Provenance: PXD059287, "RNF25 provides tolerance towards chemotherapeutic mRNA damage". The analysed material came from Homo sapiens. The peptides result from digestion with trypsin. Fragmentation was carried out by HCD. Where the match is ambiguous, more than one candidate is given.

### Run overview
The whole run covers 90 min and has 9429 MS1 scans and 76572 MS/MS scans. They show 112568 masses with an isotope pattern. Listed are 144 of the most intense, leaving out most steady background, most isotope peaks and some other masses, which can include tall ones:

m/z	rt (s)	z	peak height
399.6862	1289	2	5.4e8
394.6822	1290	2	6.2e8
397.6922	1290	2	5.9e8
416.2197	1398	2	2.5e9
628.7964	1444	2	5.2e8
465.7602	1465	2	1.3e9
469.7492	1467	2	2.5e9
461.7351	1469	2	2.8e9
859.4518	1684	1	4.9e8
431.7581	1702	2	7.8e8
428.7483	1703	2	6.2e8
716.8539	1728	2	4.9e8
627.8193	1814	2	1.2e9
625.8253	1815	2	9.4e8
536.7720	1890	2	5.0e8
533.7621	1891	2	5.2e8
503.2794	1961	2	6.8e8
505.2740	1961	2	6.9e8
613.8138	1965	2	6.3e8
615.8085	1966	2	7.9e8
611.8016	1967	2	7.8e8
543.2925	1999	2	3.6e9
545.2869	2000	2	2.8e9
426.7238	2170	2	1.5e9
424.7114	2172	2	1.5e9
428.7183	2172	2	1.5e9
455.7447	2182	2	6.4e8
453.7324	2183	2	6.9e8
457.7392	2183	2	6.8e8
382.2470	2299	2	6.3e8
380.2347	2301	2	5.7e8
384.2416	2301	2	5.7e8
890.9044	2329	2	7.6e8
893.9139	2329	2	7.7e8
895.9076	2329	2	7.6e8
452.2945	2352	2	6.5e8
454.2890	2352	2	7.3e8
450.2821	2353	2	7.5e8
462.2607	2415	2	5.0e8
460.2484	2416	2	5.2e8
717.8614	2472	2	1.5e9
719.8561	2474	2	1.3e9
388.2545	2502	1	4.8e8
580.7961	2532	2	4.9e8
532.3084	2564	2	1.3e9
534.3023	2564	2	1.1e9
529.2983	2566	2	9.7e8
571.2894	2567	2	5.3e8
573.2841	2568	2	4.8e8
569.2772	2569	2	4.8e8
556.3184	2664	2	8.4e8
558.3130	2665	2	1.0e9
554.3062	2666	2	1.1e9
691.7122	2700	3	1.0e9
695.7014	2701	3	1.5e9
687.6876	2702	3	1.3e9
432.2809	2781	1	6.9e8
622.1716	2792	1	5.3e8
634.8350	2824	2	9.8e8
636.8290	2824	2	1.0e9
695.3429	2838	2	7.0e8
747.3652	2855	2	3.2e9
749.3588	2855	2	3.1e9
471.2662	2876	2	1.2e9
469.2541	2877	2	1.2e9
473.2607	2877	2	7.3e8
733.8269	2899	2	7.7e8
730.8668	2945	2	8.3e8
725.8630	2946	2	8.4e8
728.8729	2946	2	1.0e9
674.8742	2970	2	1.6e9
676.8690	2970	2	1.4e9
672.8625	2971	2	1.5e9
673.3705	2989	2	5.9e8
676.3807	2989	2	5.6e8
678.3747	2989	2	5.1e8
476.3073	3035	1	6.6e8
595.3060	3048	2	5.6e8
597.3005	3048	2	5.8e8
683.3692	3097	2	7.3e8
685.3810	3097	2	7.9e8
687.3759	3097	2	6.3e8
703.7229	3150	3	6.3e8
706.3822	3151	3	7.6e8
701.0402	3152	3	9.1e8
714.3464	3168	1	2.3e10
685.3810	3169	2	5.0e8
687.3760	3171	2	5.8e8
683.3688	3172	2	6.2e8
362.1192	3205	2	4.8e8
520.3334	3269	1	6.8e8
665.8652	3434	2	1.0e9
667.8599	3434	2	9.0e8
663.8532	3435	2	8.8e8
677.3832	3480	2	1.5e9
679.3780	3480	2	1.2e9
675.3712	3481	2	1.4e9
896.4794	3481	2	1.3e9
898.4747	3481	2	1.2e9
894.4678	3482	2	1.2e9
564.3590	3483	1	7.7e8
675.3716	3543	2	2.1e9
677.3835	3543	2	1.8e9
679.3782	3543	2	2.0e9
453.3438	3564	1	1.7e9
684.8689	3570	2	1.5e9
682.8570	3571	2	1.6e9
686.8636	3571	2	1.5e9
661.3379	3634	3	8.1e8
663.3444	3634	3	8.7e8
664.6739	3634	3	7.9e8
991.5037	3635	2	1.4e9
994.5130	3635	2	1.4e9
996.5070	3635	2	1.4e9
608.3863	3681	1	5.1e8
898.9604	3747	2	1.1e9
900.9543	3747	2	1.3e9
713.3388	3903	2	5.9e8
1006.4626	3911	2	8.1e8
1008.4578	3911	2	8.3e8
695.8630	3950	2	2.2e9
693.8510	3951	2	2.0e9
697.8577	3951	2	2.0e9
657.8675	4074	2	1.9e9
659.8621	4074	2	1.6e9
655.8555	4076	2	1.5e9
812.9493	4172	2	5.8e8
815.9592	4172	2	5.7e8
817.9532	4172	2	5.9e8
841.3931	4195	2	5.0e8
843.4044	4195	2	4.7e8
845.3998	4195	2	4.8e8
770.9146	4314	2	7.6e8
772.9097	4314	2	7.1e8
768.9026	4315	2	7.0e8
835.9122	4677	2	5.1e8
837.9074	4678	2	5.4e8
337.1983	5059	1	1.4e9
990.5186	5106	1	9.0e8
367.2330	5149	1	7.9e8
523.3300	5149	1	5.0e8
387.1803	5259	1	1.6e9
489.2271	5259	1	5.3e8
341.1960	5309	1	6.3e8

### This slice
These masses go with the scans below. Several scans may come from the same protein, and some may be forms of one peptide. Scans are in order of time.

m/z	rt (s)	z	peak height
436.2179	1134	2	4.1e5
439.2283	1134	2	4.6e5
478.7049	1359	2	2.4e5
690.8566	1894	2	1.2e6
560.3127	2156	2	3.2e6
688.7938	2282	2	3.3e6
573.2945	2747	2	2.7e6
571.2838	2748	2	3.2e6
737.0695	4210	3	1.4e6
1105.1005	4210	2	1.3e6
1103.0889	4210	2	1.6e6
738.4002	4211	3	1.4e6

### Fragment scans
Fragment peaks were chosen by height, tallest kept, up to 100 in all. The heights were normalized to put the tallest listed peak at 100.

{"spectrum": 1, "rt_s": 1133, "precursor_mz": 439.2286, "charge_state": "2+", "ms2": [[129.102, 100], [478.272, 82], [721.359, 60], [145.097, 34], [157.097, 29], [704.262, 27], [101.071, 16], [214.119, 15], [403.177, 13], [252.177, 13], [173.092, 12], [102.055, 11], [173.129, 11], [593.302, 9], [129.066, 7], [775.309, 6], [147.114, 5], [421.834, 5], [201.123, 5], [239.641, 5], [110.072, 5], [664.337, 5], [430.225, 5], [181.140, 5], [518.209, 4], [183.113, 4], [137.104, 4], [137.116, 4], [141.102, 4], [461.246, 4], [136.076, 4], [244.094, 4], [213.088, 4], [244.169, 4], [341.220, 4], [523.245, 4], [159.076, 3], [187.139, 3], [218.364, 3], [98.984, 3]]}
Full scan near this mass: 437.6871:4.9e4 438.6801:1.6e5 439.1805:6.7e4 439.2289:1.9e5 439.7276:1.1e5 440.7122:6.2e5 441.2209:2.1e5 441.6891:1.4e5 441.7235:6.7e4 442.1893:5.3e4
Assignments: {"129.102": "a(2)", "478.272": "y(4)", "721.359": "y(7)", "157.097": "b(2)", "101.071": "internal GA-CO", "214.119": "b(3)", "252.177": "y(2)", "102.055": "imm E", "593.302": "y(5)", "129.066": "internal GA", "239.641": "y(4)(2+)", "664.337": "y(6)", "430.225": "precursor-H2O(2+)", "181.140": "y(1)", "461.246": "y(4)-NH3", "244.094": "internal GAD", "213.088": "internal DP"}
Proposed peptide: GVGADPEAR[Label:13C(6)]
How sure: 0.99
From: Ribosomal RNA processing protein 1 homolog A (RRP1, P56182)

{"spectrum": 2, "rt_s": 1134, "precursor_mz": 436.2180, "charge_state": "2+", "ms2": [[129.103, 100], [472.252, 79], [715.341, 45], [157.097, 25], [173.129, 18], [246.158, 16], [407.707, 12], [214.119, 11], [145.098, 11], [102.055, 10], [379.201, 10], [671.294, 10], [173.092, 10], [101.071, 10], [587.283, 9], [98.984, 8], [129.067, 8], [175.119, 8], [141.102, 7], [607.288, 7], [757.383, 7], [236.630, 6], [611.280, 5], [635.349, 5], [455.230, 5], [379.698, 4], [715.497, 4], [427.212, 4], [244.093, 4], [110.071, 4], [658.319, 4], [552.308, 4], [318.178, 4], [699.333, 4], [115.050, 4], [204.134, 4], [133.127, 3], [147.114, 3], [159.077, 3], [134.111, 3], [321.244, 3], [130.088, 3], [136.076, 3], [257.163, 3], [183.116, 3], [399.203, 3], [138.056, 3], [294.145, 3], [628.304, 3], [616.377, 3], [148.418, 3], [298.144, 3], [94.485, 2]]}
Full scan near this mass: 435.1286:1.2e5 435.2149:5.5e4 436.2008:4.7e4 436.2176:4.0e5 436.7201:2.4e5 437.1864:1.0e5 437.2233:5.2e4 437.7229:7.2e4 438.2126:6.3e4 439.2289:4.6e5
Against scan 1, the neutral mass is about 6.02 Da lighter. Shared peaks include that scan's b(2) and b(3). Shifted by that mass, divided by the ion's charge: that scan's y(1) to 175.119, y(2) to 246.158, y(4) to 472.252, y(4)(2+) to 236.630, y(5) to 587.283.
Assignments: {"129.103": "a(2)", "472.252": "y(4)", "715.341": "y(7)", "157.097": "b(2)", "246.158": "y(2)", "407.707": "y(8)(2+)", "214.119": "b(3)", "102.055": "imm E", "101.071": "internal GA-CO", "587.283": "y(5)", "129.067": "internal GA", "175.119": "y(1)", "236.630": "y(4)(2+)", "455.230": "y(4)-NH3", "427.212": "precursor-H2O(2+)", "244.093": "internal GAD", "658.319": "y(6)", "294.145": "y(5)(2+)"}
Proposed peptide: GVGADPEAR
How sure: 0.99
From: Ribosomal RNA processing protein 1 homolog A (RRP1, P56182)

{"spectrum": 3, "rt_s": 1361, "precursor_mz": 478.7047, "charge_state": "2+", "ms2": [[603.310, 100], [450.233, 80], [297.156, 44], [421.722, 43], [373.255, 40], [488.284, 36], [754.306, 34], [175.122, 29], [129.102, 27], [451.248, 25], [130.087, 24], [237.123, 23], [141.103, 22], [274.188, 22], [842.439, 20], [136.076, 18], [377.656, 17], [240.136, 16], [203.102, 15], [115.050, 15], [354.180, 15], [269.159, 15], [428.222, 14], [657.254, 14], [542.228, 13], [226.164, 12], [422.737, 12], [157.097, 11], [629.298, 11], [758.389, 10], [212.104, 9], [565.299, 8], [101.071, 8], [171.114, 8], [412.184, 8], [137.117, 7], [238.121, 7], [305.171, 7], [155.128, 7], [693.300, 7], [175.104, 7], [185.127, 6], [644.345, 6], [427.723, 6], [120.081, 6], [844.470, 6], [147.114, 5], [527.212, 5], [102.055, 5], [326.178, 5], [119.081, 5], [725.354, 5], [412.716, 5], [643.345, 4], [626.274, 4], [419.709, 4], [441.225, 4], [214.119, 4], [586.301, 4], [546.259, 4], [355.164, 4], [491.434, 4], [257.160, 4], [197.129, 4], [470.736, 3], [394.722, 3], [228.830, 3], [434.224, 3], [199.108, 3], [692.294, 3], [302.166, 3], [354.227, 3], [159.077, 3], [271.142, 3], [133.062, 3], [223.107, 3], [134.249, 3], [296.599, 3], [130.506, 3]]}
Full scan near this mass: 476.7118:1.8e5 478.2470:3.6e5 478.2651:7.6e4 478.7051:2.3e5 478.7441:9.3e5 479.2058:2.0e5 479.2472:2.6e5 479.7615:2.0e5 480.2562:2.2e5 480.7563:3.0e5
Assignments: {"754.306": "y(5)", "377.656": "y(5)(2+)", "203.102": "b(2)", "657.254": "y(4)", "542.228": "y(3)", "185.127": "y(1)", "102.055": "imm E"}
Proposed peptide: TTPDC[+125.0477]ER[+10.0083]
How sure: 0.50
Close rivals: another sequence or form - 0.50
From: Serine/threonine-protein kinase 36 (STK36, Q9NRP7), if the peptide is right

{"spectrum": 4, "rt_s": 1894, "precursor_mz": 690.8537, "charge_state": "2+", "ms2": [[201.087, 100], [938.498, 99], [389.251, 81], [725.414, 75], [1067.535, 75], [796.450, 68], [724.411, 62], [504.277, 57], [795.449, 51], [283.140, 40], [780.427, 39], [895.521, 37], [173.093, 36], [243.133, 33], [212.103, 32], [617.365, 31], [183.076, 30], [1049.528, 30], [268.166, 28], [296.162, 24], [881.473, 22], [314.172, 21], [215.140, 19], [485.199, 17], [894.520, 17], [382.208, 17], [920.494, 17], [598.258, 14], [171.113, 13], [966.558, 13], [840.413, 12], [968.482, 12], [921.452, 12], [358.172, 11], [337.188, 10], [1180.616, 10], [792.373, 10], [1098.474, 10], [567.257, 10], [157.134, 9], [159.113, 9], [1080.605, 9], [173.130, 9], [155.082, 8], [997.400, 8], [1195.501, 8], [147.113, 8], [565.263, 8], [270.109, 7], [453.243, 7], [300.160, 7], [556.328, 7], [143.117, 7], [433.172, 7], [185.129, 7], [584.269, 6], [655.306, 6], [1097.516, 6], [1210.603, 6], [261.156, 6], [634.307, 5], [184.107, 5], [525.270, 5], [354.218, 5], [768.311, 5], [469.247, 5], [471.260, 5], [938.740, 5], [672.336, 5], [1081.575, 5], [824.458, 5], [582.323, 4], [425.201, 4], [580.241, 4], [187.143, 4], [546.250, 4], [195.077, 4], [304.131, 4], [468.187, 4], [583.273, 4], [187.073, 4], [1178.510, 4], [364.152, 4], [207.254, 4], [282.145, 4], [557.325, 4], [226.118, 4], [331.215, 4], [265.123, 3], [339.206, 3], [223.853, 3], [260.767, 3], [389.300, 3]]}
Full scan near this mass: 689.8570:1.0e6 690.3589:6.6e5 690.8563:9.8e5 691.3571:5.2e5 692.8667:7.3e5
Assignments: {"201.087": "b(2)", "938.498": "y(7)", "389.251": "y(2)", "1067.535": "y(8)", "504.277": "y(3)", "780.427": "y(5)", "173.093": "a(2)", "243.133": "internal IE", "617.365": "y(4)", "183.076": "b(2)-H2O", "1049.528": "y(8)-H2O", "296.162": "b(3)-H2O", "881.473": "y(6)", "314.172": "b(3)", "215.140": "internal IE-CO", "382.208": "y(5)-NH3(2+)", "920.494": "y(7)-H2O", "921.452": "y(7)-NH3", "358.172": "internal DK[GG]", "1180.616": "y(9)", "157.134": "internal AI-CO", "147.113": "y(1)", "185.129": "internal AI", "525.270": "y(8)-H2O(2+)", "471.260": "internal IDK[GG]", "425.201": "b(4)-H2O", "583.273": "b(6)-H2O", "187.073": "internal EG"}
Proposed peptide: EAIEGTYIDK[GG]K
How sure: 0.75
Close rivals: EAIEGTYIDKK[GG] - 0.25
Same sequence; the site is what is uncertain.
From: Small ribosomal subunit protein uS17 (RPS11, P62280)

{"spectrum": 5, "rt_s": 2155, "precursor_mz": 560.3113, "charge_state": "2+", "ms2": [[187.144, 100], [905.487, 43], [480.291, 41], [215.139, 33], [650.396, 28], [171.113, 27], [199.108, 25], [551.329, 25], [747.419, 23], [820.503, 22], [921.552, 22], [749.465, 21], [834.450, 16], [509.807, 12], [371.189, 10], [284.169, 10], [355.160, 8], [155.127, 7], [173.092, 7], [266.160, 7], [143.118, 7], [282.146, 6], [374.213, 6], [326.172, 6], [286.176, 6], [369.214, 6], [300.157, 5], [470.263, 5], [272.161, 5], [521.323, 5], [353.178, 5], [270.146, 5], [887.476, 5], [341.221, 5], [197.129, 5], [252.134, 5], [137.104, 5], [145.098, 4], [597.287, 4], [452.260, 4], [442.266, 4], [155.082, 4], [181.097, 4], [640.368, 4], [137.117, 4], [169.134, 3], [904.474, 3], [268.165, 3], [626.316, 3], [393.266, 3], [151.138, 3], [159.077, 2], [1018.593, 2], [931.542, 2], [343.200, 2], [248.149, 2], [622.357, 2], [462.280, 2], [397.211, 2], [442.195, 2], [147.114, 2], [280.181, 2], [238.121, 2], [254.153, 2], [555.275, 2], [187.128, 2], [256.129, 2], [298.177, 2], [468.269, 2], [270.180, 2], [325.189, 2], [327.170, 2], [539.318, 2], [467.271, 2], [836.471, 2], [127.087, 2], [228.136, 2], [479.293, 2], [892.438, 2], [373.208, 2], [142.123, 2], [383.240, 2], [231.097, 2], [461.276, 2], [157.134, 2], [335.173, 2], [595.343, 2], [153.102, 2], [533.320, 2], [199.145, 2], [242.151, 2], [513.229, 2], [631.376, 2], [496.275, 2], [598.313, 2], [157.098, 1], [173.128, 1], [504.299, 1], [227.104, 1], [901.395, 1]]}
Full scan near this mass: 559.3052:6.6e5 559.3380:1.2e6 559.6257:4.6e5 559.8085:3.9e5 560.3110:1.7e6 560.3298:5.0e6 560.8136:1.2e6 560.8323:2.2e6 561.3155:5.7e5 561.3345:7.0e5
Assignments: {"187.144": "a(2)", "905.487": "y(8)", "215.139": "b(2)", "747.419": "y(6)", "834.450": "y(7)", "355.160": "internal PEQ", "374.213": "y(6)(2+)", "286.176": "b(3)", "369.214": "internal LASP", "470.263": "b(5)", "272.161": "internal LAS", "521.323": "y(4)", "887.476": "y(8)-H2O", "197.129": "b(2)-H2O", "597.287": "internal PEQLE", "442.266": "a(5)", "268.165": "b(3)-H2O", "393.266": "y(3)", "151.138": "y(1)", "442.195": "internal SPEQ", "280.181": "y(2)", "238.121": "internal ASP-H2O", "256.129": "internal ASP", "373.208": "b(4)", "504.299": "y(4)-NH3"}
Proposed peptide: TLASPEQLEK[Label:2H(4)]
How sure: 0.99
From: TSC22 domain family protein 3 (TSC22D3, Q99576)

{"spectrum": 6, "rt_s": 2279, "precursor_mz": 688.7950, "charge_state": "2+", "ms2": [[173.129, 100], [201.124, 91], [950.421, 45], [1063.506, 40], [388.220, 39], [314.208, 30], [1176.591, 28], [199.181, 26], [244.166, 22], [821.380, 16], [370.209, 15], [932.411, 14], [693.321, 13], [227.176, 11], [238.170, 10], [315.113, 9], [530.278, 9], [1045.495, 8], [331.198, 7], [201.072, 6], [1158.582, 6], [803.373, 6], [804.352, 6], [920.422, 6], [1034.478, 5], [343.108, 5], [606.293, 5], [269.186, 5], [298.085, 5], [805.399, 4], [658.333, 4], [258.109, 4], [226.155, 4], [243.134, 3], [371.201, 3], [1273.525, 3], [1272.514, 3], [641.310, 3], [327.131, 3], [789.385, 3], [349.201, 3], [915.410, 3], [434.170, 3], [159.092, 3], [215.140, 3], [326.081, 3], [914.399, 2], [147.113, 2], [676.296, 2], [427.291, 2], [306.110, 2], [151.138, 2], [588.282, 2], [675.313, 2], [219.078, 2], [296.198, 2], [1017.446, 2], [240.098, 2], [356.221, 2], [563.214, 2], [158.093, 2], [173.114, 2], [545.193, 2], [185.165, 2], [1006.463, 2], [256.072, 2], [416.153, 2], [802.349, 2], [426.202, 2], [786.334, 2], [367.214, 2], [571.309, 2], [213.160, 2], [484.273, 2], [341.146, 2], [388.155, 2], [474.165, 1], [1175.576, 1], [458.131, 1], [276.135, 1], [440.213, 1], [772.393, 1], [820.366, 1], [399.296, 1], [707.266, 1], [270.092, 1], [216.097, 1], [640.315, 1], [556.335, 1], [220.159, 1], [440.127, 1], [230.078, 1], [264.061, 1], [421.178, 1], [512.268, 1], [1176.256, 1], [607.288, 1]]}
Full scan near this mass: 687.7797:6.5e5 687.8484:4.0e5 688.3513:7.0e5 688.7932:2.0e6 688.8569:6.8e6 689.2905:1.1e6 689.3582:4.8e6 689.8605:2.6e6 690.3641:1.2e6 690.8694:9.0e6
Assignments: {"238.170": "y(2)", "315.113": "a(2)", "530.278": "y(4)", "920.422": "y(7)", "1034.478": "y(8)", "343.108": "b(2)", "805.399": "y(6)", "658.333": "y(5)", "641.310": "y(5)-NH3", "349.201": "y(3)-H2O", "326.081": "b(2)-NH3", "151.138": "y(1)", "1017.446": "y(8)-NH3", "367.214": "y(3)", "640.315": "y(5)-H2O", "220.159": "y(2)-H2O", "440.127": "b(3)-NH3", "512.268": "y(4)-H2O"}
Proposed peptide: NC[+125.0477]NDFQYESK[+4.0251]
How sure: 0.90
From: 14-3-3 protein eta (YWHAH, Q04917)

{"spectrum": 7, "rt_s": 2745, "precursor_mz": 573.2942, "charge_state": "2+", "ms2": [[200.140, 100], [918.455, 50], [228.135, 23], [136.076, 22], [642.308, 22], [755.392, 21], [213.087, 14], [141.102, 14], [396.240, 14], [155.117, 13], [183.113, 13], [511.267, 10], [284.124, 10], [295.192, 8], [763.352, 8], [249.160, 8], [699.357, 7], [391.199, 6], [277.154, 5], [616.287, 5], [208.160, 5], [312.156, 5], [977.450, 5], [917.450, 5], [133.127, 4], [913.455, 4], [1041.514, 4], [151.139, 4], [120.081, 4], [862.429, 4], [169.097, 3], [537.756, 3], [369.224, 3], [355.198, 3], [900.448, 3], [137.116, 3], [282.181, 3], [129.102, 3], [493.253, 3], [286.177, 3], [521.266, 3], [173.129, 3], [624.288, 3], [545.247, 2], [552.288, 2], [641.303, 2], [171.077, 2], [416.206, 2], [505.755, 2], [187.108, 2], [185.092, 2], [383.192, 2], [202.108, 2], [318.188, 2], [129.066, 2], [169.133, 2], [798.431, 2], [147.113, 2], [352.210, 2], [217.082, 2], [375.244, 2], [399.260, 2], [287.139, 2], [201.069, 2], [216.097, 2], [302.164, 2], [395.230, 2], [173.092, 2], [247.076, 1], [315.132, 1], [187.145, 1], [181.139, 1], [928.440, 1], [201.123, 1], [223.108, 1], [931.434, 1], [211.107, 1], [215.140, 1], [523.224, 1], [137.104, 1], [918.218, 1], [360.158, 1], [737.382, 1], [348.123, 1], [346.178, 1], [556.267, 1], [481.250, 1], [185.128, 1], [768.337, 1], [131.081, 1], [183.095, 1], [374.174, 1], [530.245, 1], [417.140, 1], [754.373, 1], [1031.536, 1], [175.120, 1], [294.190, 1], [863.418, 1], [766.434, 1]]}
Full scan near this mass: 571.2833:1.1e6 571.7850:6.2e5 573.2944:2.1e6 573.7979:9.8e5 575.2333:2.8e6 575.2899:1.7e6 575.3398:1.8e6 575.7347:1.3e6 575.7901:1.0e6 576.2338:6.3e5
Assignments: {"200.140": "a(2)", "918.455": "y(8)", "228.135": "b(2)", "136.076": "imm Y", "642.308": "y(6)", "755.392": "y(7)", "396.240": "y(4)", "511.267": "y(5)", "295.192": "y(3)", "249.160": "internal IY-CO", "391.199": "b(3)", "277.154": "internal IY", "208.160": "y(2)", "977.450": "b(9)-H2O", "133.127": "y(1)-H2O", "151.139": "y(1)", "900.448": "y(8)-H2O", "493.253": "y(5)-H2O", "217.082": "internal DT", "247.076": "internal MD", "211.107": "b(2)-NH3", "523.224": "internal YLMD", "360.158": "internal LMD", "737.382": "y(7)-H2O", "348.123": "internal MDT", "374.174": "b(3)-NH3", "1031.536": "y(9)"}
Proposed peptide: NIYLMDTSGK[Label:2H(4)]
How sure: 0.99
From: Replication protein A 70 kDa DNA-binding subunit (RPA1, P27694)

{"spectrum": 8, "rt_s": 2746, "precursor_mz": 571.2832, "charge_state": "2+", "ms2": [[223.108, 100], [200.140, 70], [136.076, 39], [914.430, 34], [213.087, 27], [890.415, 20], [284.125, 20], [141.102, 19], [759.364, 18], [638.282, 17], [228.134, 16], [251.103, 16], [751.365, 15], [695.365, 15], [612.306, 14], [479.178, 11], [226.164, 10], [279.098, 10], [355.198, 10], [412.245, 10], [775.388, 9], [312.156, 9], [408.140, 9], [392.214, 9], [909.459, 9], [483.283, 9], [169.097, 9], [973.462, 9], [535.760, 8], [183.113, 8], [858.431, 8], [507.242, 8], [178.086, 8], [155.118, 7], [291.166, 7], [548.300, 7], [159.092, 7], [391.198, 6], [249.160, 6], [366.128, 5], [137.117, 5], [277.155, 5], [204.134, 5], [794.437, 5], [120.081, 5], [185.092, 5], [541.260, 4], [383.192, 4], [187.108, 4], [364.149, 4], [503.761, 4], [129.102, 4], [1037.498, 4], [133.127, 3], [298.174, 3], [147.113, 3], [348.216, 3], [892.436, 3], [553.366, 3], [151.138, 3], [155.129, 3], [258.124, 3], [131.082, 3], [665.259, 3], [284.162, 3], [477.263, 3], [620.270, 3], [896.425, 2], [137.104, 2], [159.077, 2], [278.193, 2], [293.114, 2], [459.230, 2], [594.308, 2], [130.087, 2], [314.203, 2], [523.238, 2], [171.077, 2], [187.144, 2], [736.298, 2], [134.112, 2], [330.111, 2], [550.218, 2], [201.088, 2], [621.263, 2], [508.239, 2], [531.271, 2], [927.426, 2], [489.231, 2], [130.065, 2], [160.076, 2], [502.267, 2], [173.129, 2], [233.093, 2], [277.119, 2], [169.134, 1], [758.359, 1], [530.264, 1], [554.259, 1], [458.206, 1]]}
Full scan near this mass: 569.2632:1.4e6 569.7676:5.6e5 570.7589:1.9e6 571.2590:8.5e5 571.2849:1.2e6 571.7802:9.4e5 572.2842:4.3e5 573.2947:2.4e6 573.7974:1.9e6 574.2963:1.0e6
Against scan 7, the neutral mass is about 4.02 Da lighter. Shared peaks include that scan's b(2) and b(3). Shifted by that mass: that scan's y(1) to 147.113, y(2) to 204.134, y(3) to 291.166, y(4) to 392.214, y(5) to 507.242.
Assignments: {"200.140": "a(2)", "136.076": "imm Y", "914.430": "y(8)", "638.282": "y(6)", "228.134": "b(2)", "751.365": "y(7)", "392.214": "y(4)", "507.242": "y(5)", "291.166": "y(3)", "391.198": "b(3)", "204.134": "y(2)", "187.108": "y(2)-NH3", "129.102": "y(1)-H2O", "147.113": "y(1)", "620.270": "y(6)-H2O", "896.425": "y(8)-H2O", "130.087": "y(1)-NH3", "489.231": "y(5)-H2O"}
Proposed peptide: NIYLMDTSGK
How sure: 0.99
From: Replication protein A 70 kDa DNA-binding subunit (RPA1, P27694)

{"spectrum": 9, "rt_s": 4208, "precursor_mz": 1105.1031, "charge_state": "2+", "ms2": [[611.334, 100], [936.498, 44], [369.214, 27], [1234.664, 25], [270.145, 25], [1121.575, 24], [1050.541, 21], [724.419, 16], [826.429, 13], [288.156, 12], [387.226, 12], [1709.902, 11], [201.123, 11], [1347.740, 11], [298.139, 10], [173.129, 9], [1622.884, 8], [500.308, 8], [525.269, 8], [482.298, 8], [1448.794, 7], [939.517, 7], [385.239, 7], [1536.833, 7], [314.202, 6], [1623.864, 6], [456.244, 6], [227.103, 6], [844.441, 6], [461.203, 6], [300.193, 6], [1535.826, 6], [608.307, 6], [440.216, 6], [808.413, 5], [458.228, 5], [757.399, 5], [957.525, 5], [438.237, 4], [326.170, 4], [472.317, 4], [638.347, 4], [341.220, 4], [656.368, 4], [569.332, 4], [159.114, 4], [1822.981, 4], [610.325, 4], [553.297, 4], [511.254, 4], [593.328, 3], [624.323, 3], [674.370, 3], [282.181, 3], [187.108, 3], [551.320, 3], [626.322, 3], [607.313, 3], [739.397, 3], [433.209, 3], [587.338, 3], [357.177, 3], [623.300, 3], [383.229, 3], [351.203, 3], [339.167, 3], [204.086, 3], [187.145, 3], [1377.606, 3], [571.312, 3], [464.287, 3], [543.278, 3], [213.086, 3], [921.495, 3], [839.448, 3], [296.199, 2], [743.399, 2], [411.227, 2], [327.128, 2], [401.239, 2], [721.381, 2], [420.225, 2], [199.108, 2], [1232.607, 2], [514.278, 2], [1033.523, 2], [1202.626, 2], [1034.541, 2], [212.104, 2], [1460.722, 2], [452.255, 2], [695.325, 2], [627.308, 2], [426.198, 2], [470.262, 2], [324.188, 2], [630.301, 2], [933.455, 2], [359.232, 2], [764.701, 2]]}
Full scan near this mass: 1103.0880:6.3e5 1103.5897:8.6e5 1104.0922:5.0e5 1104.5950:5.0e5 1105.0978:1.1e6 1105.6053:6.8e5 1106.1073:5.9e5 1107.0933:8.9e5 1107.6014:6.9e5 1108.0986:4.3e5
Assignments: {"611.334": "y(5)", "936.498": "y(8)", "369.214": "b(4)-H2O", "1234.664": "y(11)", "270.145": "b(3)-H2O", "1121.575": "y(10)", "1050.541": "y(9)", "724.419": "y(6)", "288.156": "b(3)", "387.226": "b(4)", "1709.902": "y(16)", "201.123": "b(2)", "1347.740": "y(12)", "298.139": "internal PEA", "173.129": "a(2)", "1622.884": "y(15)", "500.308": "b(5)", "482.298": "b(5)-H2O", "1448.794": "y(13)", "385.239": "y(3)", "1536.833": "y(14) iso1", "314.202": "y(2)", "227.103": "internal PE", "844.441": "b(9)-H2O", "461.203": "internal PEAY", "300.193": "internal LSV", "1535.826": "y(14)", "440.216": "internal NPDI", "957.525": "b(10)-H2O", "326.170": "internal PDI", "472.317": "a(5)", "656.368": "b(7)-H2O", "569.332": "b(6)-H2O", "159.114": "internal SV-CO", "1822.981": "y(17)", "593.328": "y(5)-H2O", "674.370": "b(7)", "282.181": "internal LSV-H2O", "187.108": "internal SV", "587.338": "b(6)", "623.300": "internal PDIPEA", "213.086": "internal PD", "839.448": "y(7)", "743.399": "b(8)-H2O", "411.227": "internal IPEA", "327.128": "internal NPD", "199.108": "internal PE-CO", "514.278": "y(4)", "1033.523": "y(9)-NH3", "212.104": "internal NP", "359.232": "a(4)"}
Proposed peptide: SLSVLSSSTIIANPDIPEAYK[Label:2H(4)]
How sure: 0.99
From: Replication protein A 70 kDa DNA-binding subunit (RPA1, P27694)

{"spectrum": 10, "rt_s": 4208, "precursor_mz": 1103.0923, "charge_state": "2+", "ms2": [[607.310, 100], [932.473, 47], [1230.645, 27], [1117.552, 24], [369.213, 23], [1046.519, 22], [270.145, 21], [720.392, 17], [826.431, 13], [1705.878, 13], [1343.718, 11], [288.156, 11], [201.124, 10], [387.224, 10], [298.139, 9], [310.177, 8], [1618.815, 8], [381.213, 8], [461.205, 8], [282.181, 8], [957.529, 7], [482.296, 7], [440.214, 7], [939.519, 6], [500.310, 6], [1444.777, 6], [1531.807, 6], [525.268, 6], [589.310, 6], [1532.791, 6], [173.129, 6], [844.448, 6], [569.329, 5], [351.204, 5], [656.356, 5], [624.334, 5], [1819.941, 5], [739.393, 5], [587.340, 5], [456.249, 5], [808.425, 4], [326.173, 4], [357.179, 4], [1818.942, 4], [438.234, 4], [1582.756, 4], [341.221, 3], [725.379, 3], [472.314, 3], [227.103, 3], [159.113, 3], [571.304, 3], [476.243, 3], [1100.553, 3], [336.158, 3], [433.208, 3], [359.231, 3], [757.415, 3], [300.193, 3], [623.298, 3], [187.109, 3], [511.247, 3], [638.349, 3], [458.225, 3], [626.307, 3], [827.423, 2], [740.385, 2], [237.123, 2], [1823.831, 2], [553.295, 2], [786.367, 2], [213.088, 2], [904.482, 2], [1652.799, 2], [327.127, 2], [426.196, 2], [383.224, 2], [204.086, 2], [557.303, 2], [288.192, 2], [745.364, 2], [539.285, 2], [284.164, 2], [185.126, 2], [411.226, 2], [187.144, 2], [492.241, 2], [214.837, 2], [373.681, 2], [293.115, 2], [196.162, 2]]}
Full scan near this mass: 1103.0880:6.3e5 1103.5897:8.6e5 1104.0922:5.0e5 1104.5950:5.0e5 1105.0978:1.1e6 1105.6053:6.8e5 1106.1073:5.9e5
Against scan 9, this peptide measures about 4.02 Da lighter. Shared peaks include scan 9's b(2), b(3), b(4), b(5) and b(6). Moved by the same mass: that scan's y(2) to 310.177, y(3) to 381.213, y(5) to 607.310, y(6) to 720.392, y(8) to 932.473.
Assignments: {"607.310": "y(5)", "932.473": "y(8)", "1230.645": "y(11)", "1117.552": "y(10)", "369.213": "b(4)-H2O", "1046.519": "y(9)", "270.145": "b(3)-H2O", "720.392": "y(6)", "1705.878": "y(16)", "1343.718": "y(12)", "288.156": "b(3)", "201.124": "b(2)", "387.224": "b(4)", "298.139": "internal PEA", "310.177": "y(2)", "1618.815": "y(15)", "381.213": "y(3)", "461.205": "internal PEAY", "282.181": "internal LSV-H2O", "957.529": "b(10)-H2O", "482.296": "b(5)-H2O", "440.214": "internal NPDI", "500.310": "b(5)", "1444.777": "y(13)", "1531.807": "y(14)", "173.129": "a(2)", "844.448": "b(9)-H2O", "569.329": "b(6)-H2O", "656.356": "b(7)-H2O", "1819.941": "y(17) iso1", "587.340": "b(6)", "326.173": "internal PDI", "1818.942": "y(17)", "472.314": "a(5)", "227.103": "internal PE", "159.113": "internal SV-CO", "359.231": "a(4)", "300.193": "internal LSV", "187.109": "internal SV", "213.088": "internal PD", "411.226": "internal IPEA", "492.241": "y(4)-H2O"}
Proposed peptide: SLSVLSSSTIIANPDIPEAYK
How sure: 0.99
From: Replication protein A 70 kDa DNA-binding subunit (RPA1, P27694)

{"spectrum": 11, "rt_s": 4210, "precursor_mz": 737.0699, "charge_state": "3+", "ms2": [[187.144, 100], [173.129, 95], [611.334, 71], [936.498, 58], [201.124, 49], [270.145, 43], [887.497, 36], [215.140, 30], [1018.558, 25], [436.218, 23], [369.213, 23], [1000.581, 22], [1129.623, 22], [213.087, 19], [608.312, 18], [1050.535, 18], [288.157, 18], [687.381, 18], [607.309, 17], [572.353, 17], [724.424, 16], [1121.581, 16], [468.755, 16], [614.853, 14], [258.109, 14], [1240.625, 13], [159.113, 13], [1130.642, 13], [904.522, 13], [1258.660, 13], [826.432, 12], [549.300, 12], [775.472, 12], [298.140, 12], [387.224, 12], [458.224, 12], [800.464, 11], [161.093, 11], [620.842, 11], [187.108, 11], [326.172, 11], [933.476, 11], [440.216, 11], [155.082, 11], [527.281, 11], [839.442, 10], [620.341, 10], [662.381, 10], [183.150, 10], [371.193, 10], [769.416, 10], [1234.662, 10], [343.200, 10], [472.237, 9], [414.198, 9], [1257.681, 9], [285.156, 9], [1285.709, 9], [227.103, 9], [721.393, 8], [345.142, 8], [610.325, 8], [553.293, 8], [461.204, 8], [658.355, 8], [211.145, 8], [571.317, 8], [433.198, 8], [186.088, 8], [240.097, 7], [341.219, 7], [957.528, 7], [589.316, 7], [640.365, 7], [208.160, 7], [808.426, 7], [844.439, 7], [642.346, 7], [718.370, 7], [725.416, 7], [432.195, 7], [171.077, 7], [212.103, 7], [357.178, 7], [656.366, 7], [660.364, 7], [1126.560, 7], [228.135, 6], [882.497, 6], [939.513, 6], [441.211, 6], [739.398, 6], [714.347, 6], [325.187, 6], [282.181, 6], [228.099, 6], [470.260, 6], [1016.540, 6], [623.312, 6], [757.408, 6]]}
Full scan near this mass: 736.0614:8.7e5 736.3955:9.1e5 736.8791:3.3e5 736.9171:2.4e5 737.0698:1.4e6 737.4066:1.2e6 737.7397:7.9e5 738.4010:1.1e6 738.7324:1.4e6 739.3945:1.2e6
The same neutral mass as scan 9, in a different charge state and at about the same time. Recurring here: that scan's b(4), y(5), y(6), y(7), y(8), y(9), y(10) and y(11).
Assignments: {"173.129": "a(2)", "611.334": "y(5)", "936.498": "y(8)", "201.124": "b(2)", "270.145": "b(3)-H2O", "369.213": "b(4)-H2O", "1050.535": "y(9)", "288.157": "b(3)", "724.424": "y(6)", "1121.581": "y(10)", "468.755": "y(8)(2+)", "298.140": "internal PEA", "387.224": "b(4)", "326.172": "internal PDI", "440.216": "internal NPDI", "839.442": "y(7)", "1234.662": "y(11)", "461.204": "internal PEAY", "957.528": "b(10)-H2O", "844.439": "b(9)-H2O", "656.366": "b(7)-H2O"}
Proposed peptide: SLSVLSSSTIIANPDIPEAYK[Label:2H(4)]
How sure: 0.99
From: Replication protein A 70 kDa DNA-binding subunit (RPA1, P27694)

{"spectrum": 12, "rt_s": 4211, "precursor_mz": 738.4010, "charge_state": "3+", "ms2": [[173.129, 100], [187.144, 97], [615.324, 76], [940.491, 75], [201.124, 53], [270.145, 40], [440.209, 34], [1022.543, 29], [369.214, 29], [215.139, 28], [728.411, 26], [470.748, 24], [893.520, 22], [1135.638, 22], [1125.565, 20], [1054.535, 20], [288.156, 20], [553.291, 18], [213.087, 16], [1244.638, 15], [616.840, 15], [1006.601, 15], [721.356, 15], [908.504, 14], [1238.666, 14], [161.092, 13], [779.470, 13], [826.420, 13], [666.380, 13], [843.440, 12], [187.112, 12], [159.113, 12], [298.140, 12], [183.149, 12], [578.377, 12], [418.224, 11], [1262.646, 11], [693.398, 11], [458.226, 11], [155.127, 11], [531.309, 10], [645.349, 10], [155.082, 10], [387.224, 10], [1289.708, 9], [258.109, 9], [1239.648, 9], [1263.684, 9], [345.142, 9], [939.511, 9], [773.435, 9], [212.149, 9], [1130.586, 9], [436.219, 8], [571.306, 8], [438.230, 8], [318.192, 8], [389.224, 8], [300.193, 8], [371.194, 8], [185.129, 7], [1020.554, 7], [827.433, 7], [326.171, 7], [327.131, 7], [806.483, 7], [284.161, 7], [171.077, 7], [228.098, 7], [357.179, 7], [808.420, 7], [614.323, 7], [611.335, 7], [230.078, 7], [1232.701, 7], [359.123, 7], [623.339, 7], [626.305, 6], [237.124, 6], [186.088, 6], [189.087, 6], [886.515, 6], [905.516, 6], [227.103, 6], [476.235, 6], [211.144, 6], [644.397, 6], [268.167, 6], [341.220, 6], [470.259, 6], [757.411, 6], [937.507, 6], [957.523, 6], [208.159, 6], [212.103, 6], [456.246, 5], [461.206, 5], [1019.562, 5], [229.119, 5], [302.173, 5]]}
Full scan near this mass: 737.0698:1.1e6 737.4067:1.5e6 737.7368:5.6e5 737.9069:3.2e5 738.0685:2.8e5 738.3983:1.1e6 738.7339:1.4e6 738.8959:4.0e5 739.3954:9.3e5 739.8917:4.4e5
Compared with scan 10, the neutral mass is about 8.01 Da heavier. Shared peaks include scan 10's b(2), b(3) and b(4). Shifted by that mass: scan 10's y(2) to 318.192, y(3) to 389.224, y(5) to 615.324, y(6) to 728.411, y(8) to 940.491.
Assignments: {"173.129": "a(2)", "615.324": "y(5)", "940.491": "y(8)", "201.124": "b(2)", "270.145": "b(3)-H2O", "369.214": "b(4)-H2O", "728.411": "y(6)", "470.748": "y(8)(2+)", "1125.565": "y(10)", "1054.535": "y(9)", "288.156": "b(3)", "1238.666": "y(11)", "826.420": "y(7)-NH3", "843.440": "y(7)", "298.140": "internal PEA", "155.127": "y(1)", "387.224": "b(4)", "318.192": "y(2)", "389.224": "y(3)", "300.193": "internal LSV", "326.171": "internal PDI", "327.131": "internal NPD", "284.161": "internal STI-H2O", "957.523": "b(10)-H2O", "461.206": "internal PEAY", "302.173": "internal STI"}
Proposed peptide: SLSVLSSSTIIANPDIPEAYK[Label:13C(6)15N(2)]
How sure: 0.99
From: Replication protein A 70 kDa DNA-binding subunit (RPA1, P27694)

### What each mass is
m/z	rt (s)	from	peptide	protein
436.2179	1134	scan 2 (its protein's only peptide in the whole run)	GVGADPEAR	RRP1 (rests on one peptide)
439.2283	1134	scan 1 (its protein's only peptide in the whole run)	GVGADPEAR[Label:13C(6)]	RRP1 (rests on one peptide)
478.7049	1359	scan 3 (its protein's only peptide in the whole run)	TTPDC[+125.0477]ER[+10.0083] (uncertain)	STK36, if the peptide is right (rests on one peptide)
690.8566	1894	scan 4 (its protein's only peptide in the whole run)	EAIEGTYIDK[GG]K (site uncertain)	RPS11 (rests on one peptide)
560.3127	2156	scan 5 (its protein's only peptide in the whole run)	TLASPEQLEK[Label:2H(4)]	TSC22D3 (rests on one peptide)
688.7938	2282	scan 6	NC[+125.0477]NDFQYESK[+4.0251]	YWHAH
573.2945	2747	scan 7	NIYLMDTSGK[Label:2H(4)]	RPA1
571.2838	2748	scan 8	NIYLMDTSGK	RPA1
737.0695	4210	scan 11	SLSVLSSSTIIANPDIPEAYK[Label:2H(4)]	RPA1
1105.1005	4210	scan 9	SLSVLSSSTIIANPDIPEAYK[Label:2H(4)]	RPA1
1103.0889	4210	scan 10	SLSVLSSSTIIANPDIPEAYK	RPA1
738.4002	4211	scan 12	SLSVLSSSTIIANPDIPEAYK[Label:13C(6)15N(2)]	RPA1

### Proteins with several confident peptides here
- Scans 7, 8, 9, 10, 11 and 12: 2 peptides of Replication protein A 70 kDa DNA-binding subunit (RPA1, P27694). These scans cover residues 345-354 and 390-410 of its 616 residues.